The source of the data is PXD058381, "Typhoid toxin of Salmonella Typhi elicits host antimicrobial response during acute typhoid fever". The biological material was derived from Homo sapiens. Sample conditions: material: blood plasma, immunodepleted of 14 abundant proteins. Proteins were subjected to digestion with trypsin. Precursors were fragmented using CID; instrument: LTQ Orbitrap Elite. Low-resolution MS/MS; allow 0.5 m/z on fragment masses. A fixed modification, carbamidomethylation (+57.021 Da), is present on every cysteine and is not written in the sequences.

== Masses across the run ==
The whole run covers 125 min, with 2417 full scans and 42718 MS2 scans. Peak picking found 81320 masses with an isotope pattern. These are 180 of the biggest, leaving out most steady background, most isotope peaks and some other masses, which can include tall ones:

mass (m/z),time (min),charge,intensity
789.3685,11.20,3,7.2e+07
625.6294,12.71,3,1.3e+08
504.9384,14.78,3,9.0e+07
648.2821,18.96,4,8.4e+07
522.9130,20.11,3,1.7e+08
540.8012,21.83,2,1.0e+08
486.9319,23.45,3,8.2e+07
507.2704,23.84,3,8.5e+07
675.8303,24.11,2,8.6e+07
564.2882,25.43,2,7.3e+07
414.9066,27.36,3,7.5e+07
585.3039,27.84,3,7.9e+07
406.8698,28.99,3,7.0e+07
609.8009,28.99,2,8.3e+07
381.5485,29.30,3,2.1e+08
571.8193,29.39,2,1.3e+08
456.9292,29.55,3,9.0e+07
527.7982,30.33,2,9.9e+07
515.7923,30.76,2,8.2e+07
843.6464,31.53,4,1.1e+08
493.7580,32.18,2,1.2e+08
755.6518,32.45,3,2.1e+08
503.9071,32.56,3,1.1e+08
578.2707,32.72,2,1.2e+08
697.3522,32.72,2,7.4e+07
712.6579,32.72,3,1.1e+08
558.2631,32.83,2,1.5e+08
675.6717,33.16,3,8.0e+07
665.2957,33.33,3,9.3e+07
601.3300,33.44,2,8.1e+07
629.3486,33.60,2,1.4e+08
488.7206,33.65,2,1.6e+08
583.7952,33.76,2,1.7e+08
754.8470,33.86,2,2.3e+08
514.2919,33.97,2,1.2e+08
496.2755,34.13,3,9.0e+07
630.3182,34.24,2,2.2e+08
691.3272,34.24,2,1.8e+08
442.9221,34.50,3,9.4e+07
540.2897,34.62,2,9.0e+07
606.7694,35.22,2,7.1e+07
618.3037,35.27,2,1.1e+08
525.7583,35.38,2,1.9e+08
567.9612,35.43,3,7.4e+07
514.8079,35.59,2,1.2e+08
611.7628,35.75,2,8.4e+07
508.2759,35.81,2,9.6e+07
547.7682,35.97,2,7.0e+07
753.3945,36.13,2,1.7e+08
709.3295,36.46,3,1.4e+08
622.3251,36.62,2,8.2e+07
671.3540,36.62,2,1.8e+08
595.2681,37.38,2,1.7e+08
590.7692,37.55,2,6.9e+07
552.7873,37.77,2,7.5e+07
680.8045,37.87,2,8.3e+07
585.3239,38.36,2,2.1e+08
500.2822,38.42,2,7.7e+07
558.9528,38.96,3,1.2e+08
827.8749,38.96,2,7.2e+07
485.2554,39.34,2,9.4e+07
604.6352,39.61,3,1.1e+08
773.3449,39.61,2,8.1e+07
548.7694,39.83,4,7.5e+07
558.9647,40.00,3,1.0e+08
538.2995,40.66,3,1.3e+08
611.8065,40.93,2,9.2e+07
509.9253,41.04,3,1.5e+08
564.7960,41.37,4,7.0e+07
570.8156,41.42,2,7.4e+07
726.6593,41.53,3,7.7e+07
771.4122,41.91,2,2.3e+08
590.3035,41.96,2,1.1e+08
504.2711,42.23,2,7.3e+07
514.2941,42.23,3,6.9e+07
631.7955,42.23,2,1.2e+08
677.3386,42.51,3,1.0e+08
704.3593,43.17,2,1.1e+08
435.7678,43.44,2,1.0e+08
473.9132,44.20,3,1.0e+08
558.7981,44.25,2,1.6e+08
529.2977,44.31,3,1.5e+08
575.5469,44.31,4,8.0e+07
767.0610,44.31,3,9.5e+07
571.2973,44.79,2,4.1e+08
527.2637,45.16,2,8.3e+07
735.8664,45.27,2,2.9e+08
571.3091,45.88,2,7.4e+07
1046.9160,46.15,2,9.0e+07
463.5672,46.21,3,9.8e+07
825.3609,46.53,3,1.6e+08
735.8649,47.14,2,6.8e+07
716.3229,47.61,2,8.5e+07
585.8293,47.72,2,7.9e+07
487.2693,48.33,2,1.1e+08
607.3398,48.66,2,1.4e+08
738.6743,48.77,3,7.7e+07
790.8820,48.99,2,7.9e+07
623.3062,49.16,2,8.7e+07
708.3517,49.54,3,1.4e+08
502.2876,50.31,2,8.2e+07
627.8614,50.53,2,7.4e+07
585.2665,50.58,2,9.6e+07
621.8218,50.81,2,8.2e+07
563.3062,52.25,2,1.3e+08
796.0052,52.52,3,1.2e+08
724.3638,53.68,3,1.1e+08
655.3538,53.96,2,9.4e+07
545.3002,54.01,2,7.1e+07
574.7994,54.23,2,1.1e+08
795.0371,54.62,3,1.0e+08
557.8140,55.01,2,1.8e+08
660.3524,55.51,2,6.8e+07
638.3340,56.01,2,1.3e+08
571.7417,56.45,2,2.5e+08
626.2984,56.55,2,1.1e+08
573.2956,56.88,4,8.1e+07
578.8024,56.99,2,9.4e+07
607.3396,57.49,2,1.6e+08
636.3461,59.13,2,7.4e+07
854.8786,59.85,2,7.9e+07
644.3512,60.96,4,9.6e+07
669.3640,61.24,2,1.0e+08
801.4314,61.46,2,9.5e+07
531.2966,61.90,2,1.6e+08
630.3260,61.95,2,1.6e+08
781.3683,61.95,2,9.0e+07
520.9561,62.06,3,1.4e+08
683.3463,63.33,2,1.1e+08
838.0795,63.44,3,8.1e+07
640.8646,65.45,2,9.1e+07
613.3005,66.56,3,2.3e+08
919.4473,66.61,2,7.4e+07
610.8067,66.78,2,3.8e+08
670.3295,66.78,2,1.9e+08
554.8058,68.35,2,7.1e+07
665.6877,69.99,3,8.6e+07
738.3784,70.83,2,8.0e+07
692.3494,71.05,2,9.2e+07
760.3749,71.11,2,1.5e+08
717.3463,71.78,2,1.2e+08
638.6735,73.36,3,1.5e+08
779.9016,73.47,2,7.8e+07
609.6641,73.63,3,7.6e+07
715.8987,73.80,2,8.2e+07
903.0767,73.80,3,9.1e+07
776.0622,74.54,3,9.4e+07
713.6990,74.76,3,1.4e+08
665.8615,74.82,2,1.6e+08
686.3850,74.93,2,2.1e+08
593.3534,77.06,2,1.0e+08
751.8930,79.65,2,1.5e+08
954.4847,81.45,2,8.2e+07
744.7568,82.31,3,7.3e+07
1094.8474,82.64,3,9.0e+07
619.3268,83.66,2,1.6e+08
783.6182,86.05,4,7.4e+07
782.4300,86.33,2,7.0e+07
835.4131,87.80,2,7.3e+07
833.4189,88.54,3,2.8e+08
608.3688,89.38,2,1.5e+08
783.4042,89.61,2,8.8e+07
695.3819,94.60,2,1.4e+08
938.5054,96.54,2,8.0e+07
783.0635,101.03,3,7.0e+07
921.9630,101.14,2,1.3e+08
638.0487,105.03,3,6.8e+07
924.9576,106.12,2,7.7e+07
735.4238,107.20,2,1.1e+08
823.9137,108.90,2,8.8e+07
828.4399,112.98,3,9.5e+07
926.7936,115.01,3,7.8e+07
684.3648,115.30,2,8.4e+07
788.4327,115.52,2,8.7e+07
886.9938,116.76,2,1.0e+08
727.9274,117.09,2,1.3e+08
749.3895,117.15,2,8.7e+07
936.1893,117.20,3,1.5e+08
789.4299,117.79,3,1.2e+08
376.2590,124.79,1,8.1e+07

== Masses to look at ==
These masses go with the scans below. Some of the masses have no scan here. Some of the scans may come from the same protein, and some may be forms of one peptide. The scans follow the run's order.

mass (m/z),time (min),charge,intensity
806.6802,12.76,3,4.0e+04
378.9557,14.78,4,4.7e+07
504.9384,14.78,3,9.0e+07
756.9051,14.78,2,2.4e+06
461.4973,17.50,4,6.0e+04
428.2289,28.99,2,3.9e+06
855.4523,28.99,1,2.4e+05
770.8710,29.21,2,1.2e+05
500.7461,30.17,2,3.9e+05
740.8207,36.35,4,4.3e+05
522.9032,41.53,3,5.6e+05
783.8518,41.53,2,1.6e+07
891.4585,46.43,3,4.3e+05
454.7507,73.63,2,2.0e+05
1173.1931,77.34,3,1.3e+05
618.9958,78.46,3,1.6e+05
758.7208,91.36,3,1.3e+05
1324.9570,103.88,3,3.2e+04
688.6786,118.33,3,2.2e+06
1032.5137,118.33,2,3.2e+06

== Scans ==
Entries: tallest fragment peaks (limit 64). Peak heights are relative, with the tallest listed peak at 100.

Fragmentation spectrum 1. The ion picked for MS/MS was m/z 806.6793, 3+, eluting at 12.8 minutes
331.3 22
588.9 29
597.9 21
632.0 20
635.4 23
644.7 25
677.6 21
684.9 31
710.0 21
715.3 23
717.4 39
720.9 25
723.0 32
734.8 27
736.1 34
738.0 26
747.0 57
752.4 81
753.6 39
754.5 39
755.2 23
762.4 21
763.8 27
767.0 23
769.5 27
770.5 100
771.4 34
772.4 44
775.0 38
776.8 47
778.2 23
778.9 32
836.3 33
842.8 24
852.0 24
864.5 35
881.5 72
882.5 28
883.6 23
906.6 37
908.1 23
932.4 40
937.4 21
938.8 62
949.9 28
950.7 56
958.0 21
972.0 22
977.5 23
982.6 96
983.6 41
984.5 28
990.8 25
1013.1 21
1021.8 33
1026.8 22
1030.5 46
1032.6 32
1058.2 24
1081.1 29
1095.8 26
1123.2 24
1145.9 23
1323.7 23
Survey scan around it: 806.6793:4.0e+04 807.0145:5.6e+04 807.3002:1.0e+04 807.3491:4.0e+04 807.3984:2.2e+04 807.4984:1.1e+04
Proposed sequence: [+27.9949]-ETTCSKESNEELTESCETKK 0.80
What each peak is:
588.9: b10-H2O^2+
597.9: b10^2+
677.6: y11^2+
710.0: b12-H2O^2+
720.9: y18^3+
734.8: y12^2+
752.4: y6
778.2: y13^2+
842.8: y14^2+
864.5: b7
881.5: y7
882.5: y7 M+1
906.6: y15^2+
949.9: y16^2+
982.6: y8
983.6: y8 M+1
1013.1: b17-H2O^2+
1095.8: y9
1323.7: b11

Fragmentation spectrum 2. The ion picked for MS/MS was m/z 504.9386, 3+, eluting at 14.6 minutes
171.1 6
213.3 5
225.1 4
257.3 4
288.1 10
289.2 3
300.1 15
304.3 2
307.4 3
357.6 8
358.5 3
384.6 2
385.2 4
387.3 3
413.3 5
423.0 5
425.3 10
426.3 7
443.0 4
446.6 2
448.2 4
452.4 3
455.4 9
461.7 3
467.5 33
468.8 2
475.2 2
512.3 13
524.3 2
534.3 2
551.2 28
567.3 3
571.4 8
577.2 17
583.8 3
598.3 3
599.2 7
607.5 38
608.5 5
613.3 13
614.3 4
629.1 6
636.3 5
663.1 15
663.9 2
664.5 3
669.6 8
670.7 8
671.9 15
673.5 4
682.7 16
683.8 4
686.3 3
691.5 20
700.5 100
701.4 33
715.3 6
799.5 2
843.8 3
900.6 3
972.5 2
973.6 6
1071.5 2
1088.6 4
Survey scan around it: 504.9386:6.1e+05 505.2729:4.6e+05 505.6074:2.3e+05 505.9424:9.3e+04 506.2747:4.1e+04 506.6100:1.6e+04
Proposed sequence: IGEIKEETTSHLR 0.99
What each peak is:
171.1: b2
288.1: y2
300.1: b3
357.6: y6^2+
385.2: a4
413.3: b4
425.3: y3
467.5: y12^3+
512.3: y4
524.3: b5-NH3
551.2: y9^2+
607.5: y10^2+
613.3: y5
614.3: y5 M+1
663.1: y11-H2O^2+
671.9: y11^2+
691.5: y12-H2O^2+
700.5: y12^2+
799.5: b7
972.5: y8
1088.6: b10

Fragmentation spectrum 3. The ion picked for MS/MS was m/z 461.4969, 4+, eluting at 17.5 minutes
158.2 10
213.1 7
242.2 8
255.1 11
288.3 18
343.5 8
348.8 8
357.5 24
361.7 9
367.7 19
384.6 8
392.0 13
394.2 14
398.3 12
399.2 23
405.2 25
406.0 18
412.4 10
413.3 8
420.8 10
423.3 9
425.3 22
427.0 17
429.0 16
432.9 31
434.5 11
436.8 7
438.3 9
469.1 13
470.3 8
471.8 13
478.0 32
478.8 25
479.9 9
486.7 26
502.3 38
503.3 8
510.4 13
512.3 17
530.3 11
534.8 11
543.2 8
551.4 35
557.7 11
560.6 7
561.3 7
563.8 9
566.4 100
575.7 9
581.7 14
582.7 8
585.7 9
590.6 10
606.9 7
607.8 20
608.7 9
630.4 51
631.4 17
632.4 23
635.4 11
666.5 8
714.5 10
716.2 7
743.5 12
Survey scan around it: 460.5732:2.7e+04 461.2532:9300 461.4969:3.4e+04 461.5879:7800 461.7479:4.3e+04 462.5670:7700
Against scan 2, the neutral mass is about 330.16 Da heavier. Recurring here: that scan's y2, y3 and y4. Shifted by that mass: scan 2's b3 to 630.4 (b6 here), b4 to 743.5 (b7 here).
Proposed sequence: SSRIGEIKEETTSHLR 0.99
What each peak is:
213.1: y3^2+
288.3: y2
425.3: y3
478.0: y8-H2O^2+
486.7: y8^2+
512.3: y4
606.9: b11-H2O^2+
630.4: b6
631.4: b6 M+1
666.5: b12^2+
714.5: y6
743.5: b7

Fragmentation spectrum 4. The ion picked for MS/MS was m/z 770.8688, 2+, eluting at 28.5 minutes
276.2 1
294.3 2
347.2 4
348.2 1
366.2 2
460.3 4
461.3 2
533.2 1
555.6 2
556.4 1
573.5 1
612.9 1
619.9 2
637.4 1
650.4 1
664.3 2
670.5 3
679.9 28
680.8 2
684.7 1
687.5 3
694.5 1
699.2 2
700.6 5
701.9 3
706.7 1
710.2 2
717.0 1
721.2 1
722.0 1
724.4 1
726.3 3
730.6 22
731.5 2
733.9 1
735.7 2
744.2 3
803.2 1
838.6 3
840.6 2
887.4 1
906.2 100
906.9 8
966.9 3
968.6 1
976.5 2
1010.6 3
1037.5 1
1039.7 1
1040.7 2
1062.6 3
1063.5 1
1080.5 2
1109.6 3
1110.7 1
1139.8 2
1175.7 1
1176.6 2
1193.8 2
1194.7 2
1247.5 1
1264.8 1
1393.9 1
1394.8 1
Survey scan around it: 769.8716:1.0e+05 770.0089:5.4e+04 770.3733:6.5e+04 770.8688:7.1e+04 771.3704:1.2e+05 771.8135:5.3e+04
Proposed sequence: KM[+15.9949]AMSHGFKTEEK isolated at M+1 0.95
What each peak is:
347.2: b3
460.3: b4-H2O
838.6: y7
906.2: b8
1062.6: y9
1063.5: y9 M+1
1176.6: y10-NH3
1193.8: y10
1194.7: y10 M+1

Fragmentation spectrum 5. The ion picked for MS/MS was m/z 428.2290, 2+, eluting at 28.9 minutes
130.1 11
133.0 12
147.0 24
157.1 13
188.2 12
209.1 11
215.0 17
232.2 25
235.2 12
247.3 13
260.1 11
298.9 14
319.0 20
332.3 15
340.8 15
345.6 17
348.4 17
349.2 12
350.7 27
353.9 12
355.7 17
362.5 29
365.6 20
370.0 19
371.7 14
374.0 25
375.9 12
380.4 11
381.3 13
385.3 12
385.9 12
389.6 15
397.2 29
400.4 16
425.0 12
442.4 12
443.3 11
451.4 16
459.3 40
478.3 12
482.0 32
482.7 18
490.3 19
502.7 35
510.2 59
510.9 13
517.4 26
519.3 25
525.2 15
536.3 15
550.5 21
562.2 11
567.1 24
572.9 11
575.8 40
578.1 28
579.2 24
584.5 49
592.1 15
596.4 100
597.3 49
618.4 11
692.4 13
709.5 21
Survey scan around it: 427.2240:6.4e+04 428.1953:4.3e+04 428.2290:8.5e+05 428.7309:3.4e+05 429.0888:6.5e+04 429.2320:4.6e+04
Proposed sequence: CVHQALK 0.98
What each peak is:
133.0: a1
147.0: y1
232.2: a2
260.1: b2 or y2
397.2: b3
459.3: y4
525.2: b4
596.4: y5
597.3: y5 M+1
692.4: b6-NH3
709.5: b6

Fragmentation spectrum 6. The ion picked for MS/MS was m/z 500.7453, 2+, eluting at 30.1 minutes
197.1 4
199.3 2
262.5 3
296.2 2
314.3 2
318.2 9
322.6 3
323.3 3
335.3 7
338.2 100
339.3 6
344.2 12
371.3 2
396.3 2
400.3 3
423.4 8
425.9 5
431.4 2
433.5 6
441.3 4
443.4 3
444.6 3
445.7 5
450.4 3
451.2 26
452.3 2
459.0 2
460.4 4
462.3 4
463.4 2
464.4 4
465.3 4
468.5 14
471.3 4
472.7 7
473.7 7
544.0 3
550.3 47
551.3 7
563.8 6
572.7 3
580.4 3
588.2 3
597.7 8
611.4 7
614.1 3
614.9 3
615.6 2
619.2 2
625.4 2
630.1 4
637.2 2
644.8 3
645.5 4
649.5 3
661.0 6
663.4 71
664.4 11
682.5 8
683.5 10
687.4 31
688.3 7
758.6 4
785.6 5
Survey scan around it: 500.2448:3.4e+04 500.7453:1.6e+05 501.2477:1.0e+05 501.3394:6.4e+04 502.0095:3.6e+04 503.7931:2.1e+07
Proposed sequence: none found

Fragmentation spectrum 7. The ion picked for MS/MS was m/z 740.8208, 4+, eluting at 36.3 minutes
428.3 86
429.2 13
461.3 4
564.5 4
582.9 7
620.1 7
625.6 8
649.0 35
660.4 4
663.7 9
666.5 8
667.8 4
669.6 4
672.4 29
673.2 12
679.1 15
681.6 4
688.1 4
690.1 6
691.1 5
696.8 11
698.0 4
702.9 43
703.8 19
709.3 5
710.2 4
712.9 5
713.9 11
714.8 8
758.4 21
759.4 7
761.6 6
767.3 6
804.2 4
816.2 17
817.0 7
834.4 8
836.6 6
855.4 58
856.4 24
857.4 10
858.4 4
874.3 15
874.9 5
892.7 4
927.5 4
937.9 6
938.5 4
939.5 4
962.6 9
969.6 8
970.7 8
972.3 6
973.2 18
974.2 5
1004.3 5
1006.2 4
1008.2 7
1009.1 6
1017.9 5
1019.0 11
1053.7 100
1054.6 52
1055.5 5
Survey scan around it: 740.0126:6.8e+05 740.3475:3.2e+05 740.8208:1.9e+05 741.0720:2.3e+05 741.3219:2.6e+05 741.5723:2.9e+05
Proposed sequence: GYHLNEEGTRCVDVDECAPPAEPCGK 0.90
What each peak is:
428.3: y8^2+
461.3: y4
679.1: b17^3+
702.9: b18^3+
758.4: y7
759.4: y7 M+1
816.2: b14^2+
834.4: b22^3+
855.4: y8
856.4: y8 M+1
937.9: b16^2+
1053.7: b18^2+

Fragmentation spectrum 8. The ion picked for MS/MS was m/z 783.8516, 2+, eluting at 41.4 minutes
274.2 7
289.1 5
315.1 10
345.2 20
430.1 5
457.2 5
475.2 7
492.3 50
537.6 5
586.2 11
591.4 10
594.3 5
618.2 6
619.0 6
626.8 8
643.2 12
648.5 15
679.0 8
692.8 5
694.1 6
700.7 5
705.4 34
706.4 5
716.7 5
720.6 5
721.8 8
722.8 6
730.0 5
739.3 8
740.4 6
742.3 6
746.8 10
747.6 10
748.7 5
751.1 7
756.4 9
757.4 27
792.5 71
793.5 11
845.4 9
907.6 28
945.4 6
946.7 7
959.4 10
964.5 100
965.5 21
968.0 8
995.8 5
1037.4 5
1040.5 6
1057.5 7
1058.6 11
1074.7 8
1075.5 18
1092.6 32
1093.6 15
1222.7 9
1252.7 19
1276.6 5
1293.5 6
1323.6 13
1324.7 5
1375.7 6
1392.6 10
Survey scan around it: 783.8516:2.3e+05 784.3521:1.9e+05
Proposed sequence: QDACQGDSGGVFAVR 0.99
What each peak is:
274.2: y2
315.1: b3
345.2: y3
457.2: b4-H2O
475.2: b4
492.3: y4
586.2: b5-NH3
591.4: y5
626.8: y12^2+
643.2: b6-NH3
648.5: y6
705.4: y7
706.4: y7 M+1
757.4: b7-H2O
792.5: y8
793.5: y8 M+1
845.4: b8-NH3
907.6: y9
946.7: y10-H2O
959.4: b10-NH3
964.5: y10
965.5: y10 M+1
1057.5: b11-H2O
1075.5: b11
1092.6: y11
1093.6: y11 M+1
1222.7: b12
1252.7: y12
1276.6: b13-NH3
1293.5: b13
1323.6: y13
1324.7: y13 M+1
1375.7: b14-NH3
1392.6: b14

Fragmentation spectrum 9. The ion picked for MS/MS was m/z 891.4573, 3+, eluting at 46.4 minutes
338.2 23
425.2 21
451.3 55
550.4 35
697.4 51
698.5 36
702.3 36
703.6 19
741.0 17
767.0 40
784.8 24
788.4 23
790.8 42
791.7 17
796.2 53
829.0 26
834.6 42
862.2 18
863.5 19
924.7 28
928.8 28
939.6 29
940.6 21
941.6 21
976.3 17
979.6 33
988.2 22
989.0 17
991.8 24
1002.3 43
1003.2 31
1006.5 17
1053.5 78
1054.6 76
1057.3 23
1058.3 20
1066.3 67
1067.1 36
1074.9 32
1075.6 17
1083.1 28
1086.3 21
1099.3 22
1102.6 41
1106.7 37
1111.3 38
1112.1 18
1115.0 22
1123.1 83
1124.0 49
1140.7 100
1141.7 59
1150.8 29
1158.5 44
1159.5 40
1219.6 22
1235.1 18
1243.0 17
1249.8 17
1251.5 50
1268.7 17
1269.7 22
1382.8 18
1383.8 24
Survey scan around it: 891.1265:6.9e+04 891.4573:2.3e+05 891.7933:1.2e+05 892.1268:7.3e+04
Proposed sequence: AVDAALKKYN[+0.9840]SQNQSNNQFVLYR 0.30 or AVDAALKKYNSQNQ[+0.9840]SNNQFVLYR 0.30 or AVDAALKKYNSQNQSN[+0.9840]NQFVLYR 0.10 or AVDAALKKYNSQN[+0.9840]QSNNQFVLYR 0.10
Localization is not certain.
What each peak is, taking the likeliest candidate:
338.2: y2
451.3: y3
550.4: y4
697.4: y5
767.0: b14^2+
924.7: b17^2+
939.6: y7
940.6: y7 M+1
1002.3: y16^2+
1053.5: y8
1066.3: y17^2+
1123.1: y18^2+
1140.7: y9
1141.7: y9 M+1
1158.5: y19^2+
1249.8: b22^2+
1268.7: y10
1382.8: y11

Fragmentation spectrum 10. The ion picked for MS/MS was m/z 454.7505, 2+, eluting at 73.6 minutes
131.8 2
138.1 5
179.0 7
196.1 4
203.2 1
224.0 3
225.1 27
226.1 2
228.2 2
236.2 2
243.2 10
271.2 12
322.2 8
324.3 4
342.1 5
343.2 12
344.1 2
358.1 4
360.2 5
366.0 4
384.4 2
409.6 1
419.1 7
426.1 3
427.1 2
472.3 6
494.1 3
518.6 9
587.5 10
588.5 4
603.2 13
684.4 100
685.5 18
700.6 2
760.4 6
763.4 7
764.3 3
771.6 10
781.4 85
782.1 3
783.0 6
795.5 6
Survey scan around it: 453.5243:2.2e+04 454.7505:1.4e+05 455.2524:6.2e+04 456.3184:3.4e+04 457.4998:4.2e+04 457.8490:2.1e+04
Proposed sequence: HSPDLAIR 0.95
What each peak is:
225.1: b2
271.2: y2-NH3
322.2: b3
343.2: y6^2+
472.3: y4
587.5: y5
588.5: y5 M+1
603.2: b6-H2O
684.4: y6
685.5: y6 M+1
771.6: y7

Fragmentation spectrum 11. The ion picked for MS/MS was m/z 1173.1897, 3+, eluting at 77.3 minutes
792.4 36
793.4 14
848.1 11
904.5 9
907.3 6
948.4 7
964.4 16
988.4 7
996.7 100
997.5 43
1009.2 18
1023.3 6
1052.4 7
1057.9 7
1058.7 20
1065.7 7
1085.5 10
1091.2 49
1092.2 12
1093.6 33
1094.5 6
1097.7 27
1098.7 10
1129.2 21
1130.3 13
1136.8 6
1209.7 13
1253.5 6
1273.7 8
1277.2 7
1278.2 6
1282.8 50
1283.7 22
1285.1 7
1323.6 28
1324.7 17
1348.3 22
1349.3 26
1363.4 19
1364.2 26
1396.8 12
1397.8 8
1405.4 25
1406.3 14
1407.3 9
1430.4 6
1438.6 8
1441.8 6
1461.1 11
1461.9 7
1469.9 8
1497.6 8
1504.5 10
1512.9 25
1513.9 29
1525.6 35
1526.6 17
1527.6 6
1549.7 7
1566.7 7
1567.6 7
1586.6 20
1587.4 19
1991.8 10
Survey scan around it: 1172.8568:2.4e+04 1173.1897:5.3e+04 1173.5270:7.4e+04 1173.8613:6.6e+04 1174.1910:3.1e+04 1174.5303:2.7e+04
Proposed sequence: MDVFSQN[+0.9840]MFCAGHPSLKQDACQGDSGGVFAVR 0.30 or MDVFSQNMFCAGHPSLKQDACQGDSGGVFAVR isolated at M+1 0.20 or MDVFSQNMFCAGHPSLKQ[+0.9840]DACQGDSGGVFAVR 0.20 or MDVFSQNMFCAGHPSLKQDACQ[+0.9840]GDSGGVFAVR 0.10
What each peak is, taking the likeliest candidate:
792.4: y8
793.4: y8 M+1
848.1: y16^2+
904.5: y17^2+
907.3: y9
948.4: y18^2+
964.4: y10
996.7: y19^2+
1009.2: y28^3+
1091.2: y30^3+
1093.6: y21^2+
1129.2: y22^2+
1273.7: y24-H2O^2+
1282.8: y24^2+
1323.6: y13
1324.7: y13 M+1
1348.3: y25^2+
1363.4: b24^2+
1396.8: y26-H2O^2+
1405.4: y26^2+
1438.6: y14
1469.9: y27^2+
1513.9: b28^2+
1549.7: y15-NH3
1566.7: y15
1567.6: y15 M+1
1586.6: y29^2+
1991.8: y19

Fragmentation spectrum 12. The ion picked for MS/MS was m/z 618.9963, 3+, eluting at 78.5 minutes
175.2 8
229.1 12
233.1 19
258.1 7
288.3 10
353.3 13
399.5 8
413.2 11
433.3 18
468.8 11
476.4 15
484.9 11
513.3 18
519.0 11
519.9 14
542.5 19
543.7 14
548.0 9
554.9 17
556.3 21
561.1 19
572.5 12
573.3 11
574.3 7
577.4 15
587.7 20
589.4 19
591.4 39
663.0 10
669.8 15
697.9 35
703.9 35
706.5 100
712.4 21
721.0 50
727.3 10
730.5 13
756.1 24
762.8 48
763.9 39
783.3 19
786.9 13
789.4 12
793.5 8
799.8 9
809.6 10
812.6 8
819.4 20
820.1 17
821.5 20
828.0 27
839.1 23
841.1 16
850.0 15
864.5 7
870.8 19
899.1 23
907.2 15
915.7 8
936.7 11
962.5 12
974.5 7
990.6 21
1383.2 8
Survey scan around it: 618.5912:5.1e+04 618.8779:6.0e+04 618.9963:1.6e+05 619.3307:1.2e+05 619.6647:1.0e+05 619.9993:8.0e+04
Proposed sequence: unassigned

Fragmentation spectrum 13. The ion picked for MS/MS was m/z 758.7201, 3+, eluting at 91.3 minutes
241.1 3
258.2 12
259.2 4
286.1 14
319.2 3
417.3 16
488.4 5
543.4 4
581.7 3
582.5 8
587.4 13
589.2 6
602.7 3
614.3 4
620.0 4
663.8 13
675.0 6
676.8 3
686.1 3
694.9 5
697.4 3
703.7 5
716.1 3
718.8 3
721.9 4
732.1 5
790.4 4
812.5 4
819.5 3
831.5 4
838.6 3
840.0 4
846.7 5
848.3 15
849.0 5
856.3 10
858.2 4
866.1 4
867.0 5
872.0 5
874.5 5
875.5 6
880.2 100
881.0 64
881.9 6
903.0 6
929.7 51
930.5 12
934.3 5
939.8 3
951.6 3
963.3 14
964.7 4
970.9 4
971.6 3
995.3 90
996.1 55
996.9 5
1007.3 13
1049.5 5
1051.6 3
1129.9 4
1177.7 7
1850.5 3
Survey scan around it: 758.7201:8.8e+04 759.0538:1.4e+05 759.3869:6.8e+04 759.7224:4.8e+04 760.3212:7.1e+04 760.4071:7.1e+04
Proposed sequence: WVMVPM[+15.9949]MSLHHLTIPYFR 0.50 or WVMVPMM[+15.9949]SLHHLTIPYFR 0.40
Localization is not certain.
What each peak is, taking the likeliest candidate:
258.2: a2
286.1: b2
417.3: b3
488.4: a4
582.5: y4
587.4: y14^3+
663.8: y16^3+
790.4: b13^2+
831.5: y13^2+
880.2: y14^2+
929.7: y15^2+
995.3: y16^2+

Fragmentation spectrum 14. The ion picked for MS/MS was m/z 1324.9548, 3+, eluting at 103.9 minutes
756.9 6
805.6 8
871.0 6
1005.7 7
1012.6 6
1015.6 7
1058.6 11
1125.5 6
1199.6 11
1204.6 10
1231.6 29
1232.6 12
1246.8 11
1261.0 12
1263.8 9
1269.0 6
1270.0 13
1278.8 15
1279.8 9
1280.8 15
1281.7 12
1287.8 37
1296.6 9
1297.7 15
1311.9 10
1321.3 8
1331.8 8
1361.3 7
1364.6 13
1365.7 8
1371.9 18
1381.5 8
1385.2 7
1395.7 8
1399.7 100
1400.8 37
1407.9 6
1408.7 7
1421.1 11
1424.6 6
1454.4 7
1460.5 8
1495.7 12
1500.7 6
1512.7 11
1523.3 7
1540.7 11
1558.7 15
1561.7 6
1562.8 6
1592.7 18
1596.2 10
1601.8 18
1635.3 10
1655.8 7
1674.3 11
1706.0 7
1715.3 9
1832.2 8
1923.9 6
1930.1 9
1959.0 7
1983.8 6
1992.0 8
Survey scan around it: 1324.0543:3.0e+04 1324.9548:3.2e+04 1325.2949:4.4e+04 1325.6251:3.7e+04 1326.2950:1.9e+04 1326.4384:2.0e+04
Proposed sequence: none found

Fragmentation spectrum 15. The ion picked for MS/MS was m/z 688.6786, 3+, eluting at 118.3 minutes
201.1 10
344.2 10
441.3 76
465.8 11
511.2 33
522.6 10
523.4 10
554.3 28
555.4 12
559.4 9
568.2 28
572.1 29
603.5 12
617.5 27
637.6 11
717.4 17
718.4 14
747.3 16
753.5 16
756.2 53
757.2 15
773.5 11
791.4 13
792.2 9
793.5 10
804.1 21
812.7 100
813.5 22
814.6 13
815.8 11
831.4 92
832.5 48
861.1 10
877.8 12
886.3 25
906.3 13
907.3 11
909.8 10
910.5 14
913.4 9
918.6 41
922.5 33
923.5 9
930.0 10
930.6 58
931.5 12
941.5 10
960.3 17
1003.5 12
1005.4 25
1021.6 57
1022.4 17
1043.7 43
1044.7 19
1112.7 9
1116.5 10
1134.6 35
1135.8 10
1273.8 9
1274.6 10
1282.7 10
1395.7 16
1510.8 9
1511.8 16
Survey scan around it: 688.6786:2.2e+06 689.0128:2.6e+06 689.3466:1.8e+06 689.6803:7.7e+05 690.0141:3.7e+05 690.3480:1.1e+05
Proposed sequence: DLDSQTMMVLVNYIFFK 0.99
What each peak is:
201.1: a2
344.2: b3
441.3: y3
465.8: y7^2+
511.2: b9^2+
522.6: y8^2+
554.3: y4
555.4: y4 M+1
559.4: b5
568.2: b10^2+
572.1: y9^2+
617.5: b11^2+
637.6: y10^2+
717.4: y5
753.5: y12^2+
756.2: b13^2+
791.4: b7
812.7: b14^2+
831.4: y6
832.5: y6 M+1
861.1: y14^2+
886.3: b15^2+
918.6: y15^2+
922.5: b8
923.5: b8 M+1
930.6: y7
931.5: y7 M+1
1003.5: b9-H2O
1021.6: b9
1022.4: b9 M+1
1043.7: y8
1044.7: y8 M+1
1134.6: b10
1135.8: b10 M+1
1273.8: y10
1510.8: b13

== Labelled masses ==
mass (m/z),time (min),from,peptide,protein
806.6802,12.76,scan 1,[+27.9949]-ETTCSKESNEELTESCETKK (uncertain),"KNG1, if the peptide is right"
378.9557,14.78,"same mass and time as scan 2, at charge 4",IGEIKEETTSHLR,a variant or close relative of KNG1
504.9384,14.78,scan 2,IGEIKEETTSHLR,a variant or close relative of KNG1
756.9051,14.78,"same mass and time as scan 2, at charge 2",IGEIKEETTSHLR,a variant or close relative of KNG1
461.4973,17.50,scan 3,SSRIGEIKEETTSHLR,a variant or close relative of KNG1
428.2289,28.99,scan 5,CVHQALK,SERPING1
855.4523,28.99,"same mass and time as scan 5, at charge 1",CVHQALK,SERPING1
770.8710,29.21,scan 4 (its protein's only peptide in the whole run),KM[+15.9949]AMSHGFKTEEK isolated at M+1,ADCY10 (rests on one peptide)
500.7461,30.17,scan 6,no label,-
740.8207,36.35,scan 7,GYHLNEEGTRCVDVDECAPPAEPCGK,FBLN1
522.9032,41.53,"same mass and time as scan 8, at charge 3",QDACQGDSGGVFAVR,C1R
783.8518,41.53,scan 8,QDACQGDSGGVFAVR,C1R
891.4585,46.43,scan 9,AVDAALKKYN[+0.9840]SQNQSNNQFVLYR (only a guess),"KNG1, if the peptide is right"
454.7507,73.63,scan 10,HSPDLAIR,SERPING1
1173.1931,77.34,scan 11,MDVFSQN[+0.9840]MFCAGHPSLKQDACQGDSGGVFAVR (only a guess),"C1R, if the peptide is right"
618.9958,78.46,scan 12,no label,-
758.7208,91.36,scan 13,WVMVPM[+15.9949]MSLHHLTIPYFR (site uncertain),SERPINA3
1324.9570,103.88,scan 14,no label,-
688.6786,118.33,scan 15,DLDSQTMMVLVNYIFFK,SERPINA3
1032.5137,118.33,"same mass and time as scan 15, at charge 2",DLDSQTMMVLVNYIFFK,SERPINA3

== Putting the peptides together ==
- Scans 2 and 3: 2 peptides of Kininogen-1 (KNG1, P01042) or of its close relatives. Scans 1 and 9 may belong here too.
- Scans 5 and 10: 2 peptides of Plasma protease C1 inhibitor (SERPING1, P05155). These scans cover residues 205-211 and 226-233 of its 500 residues.
- Scans 13 and 15: 2 peptides of Alpha-1-antichymotrypsin (SERPINA3, P01011). These scans cover residues 198-214 and 238-255 of its 423 residues.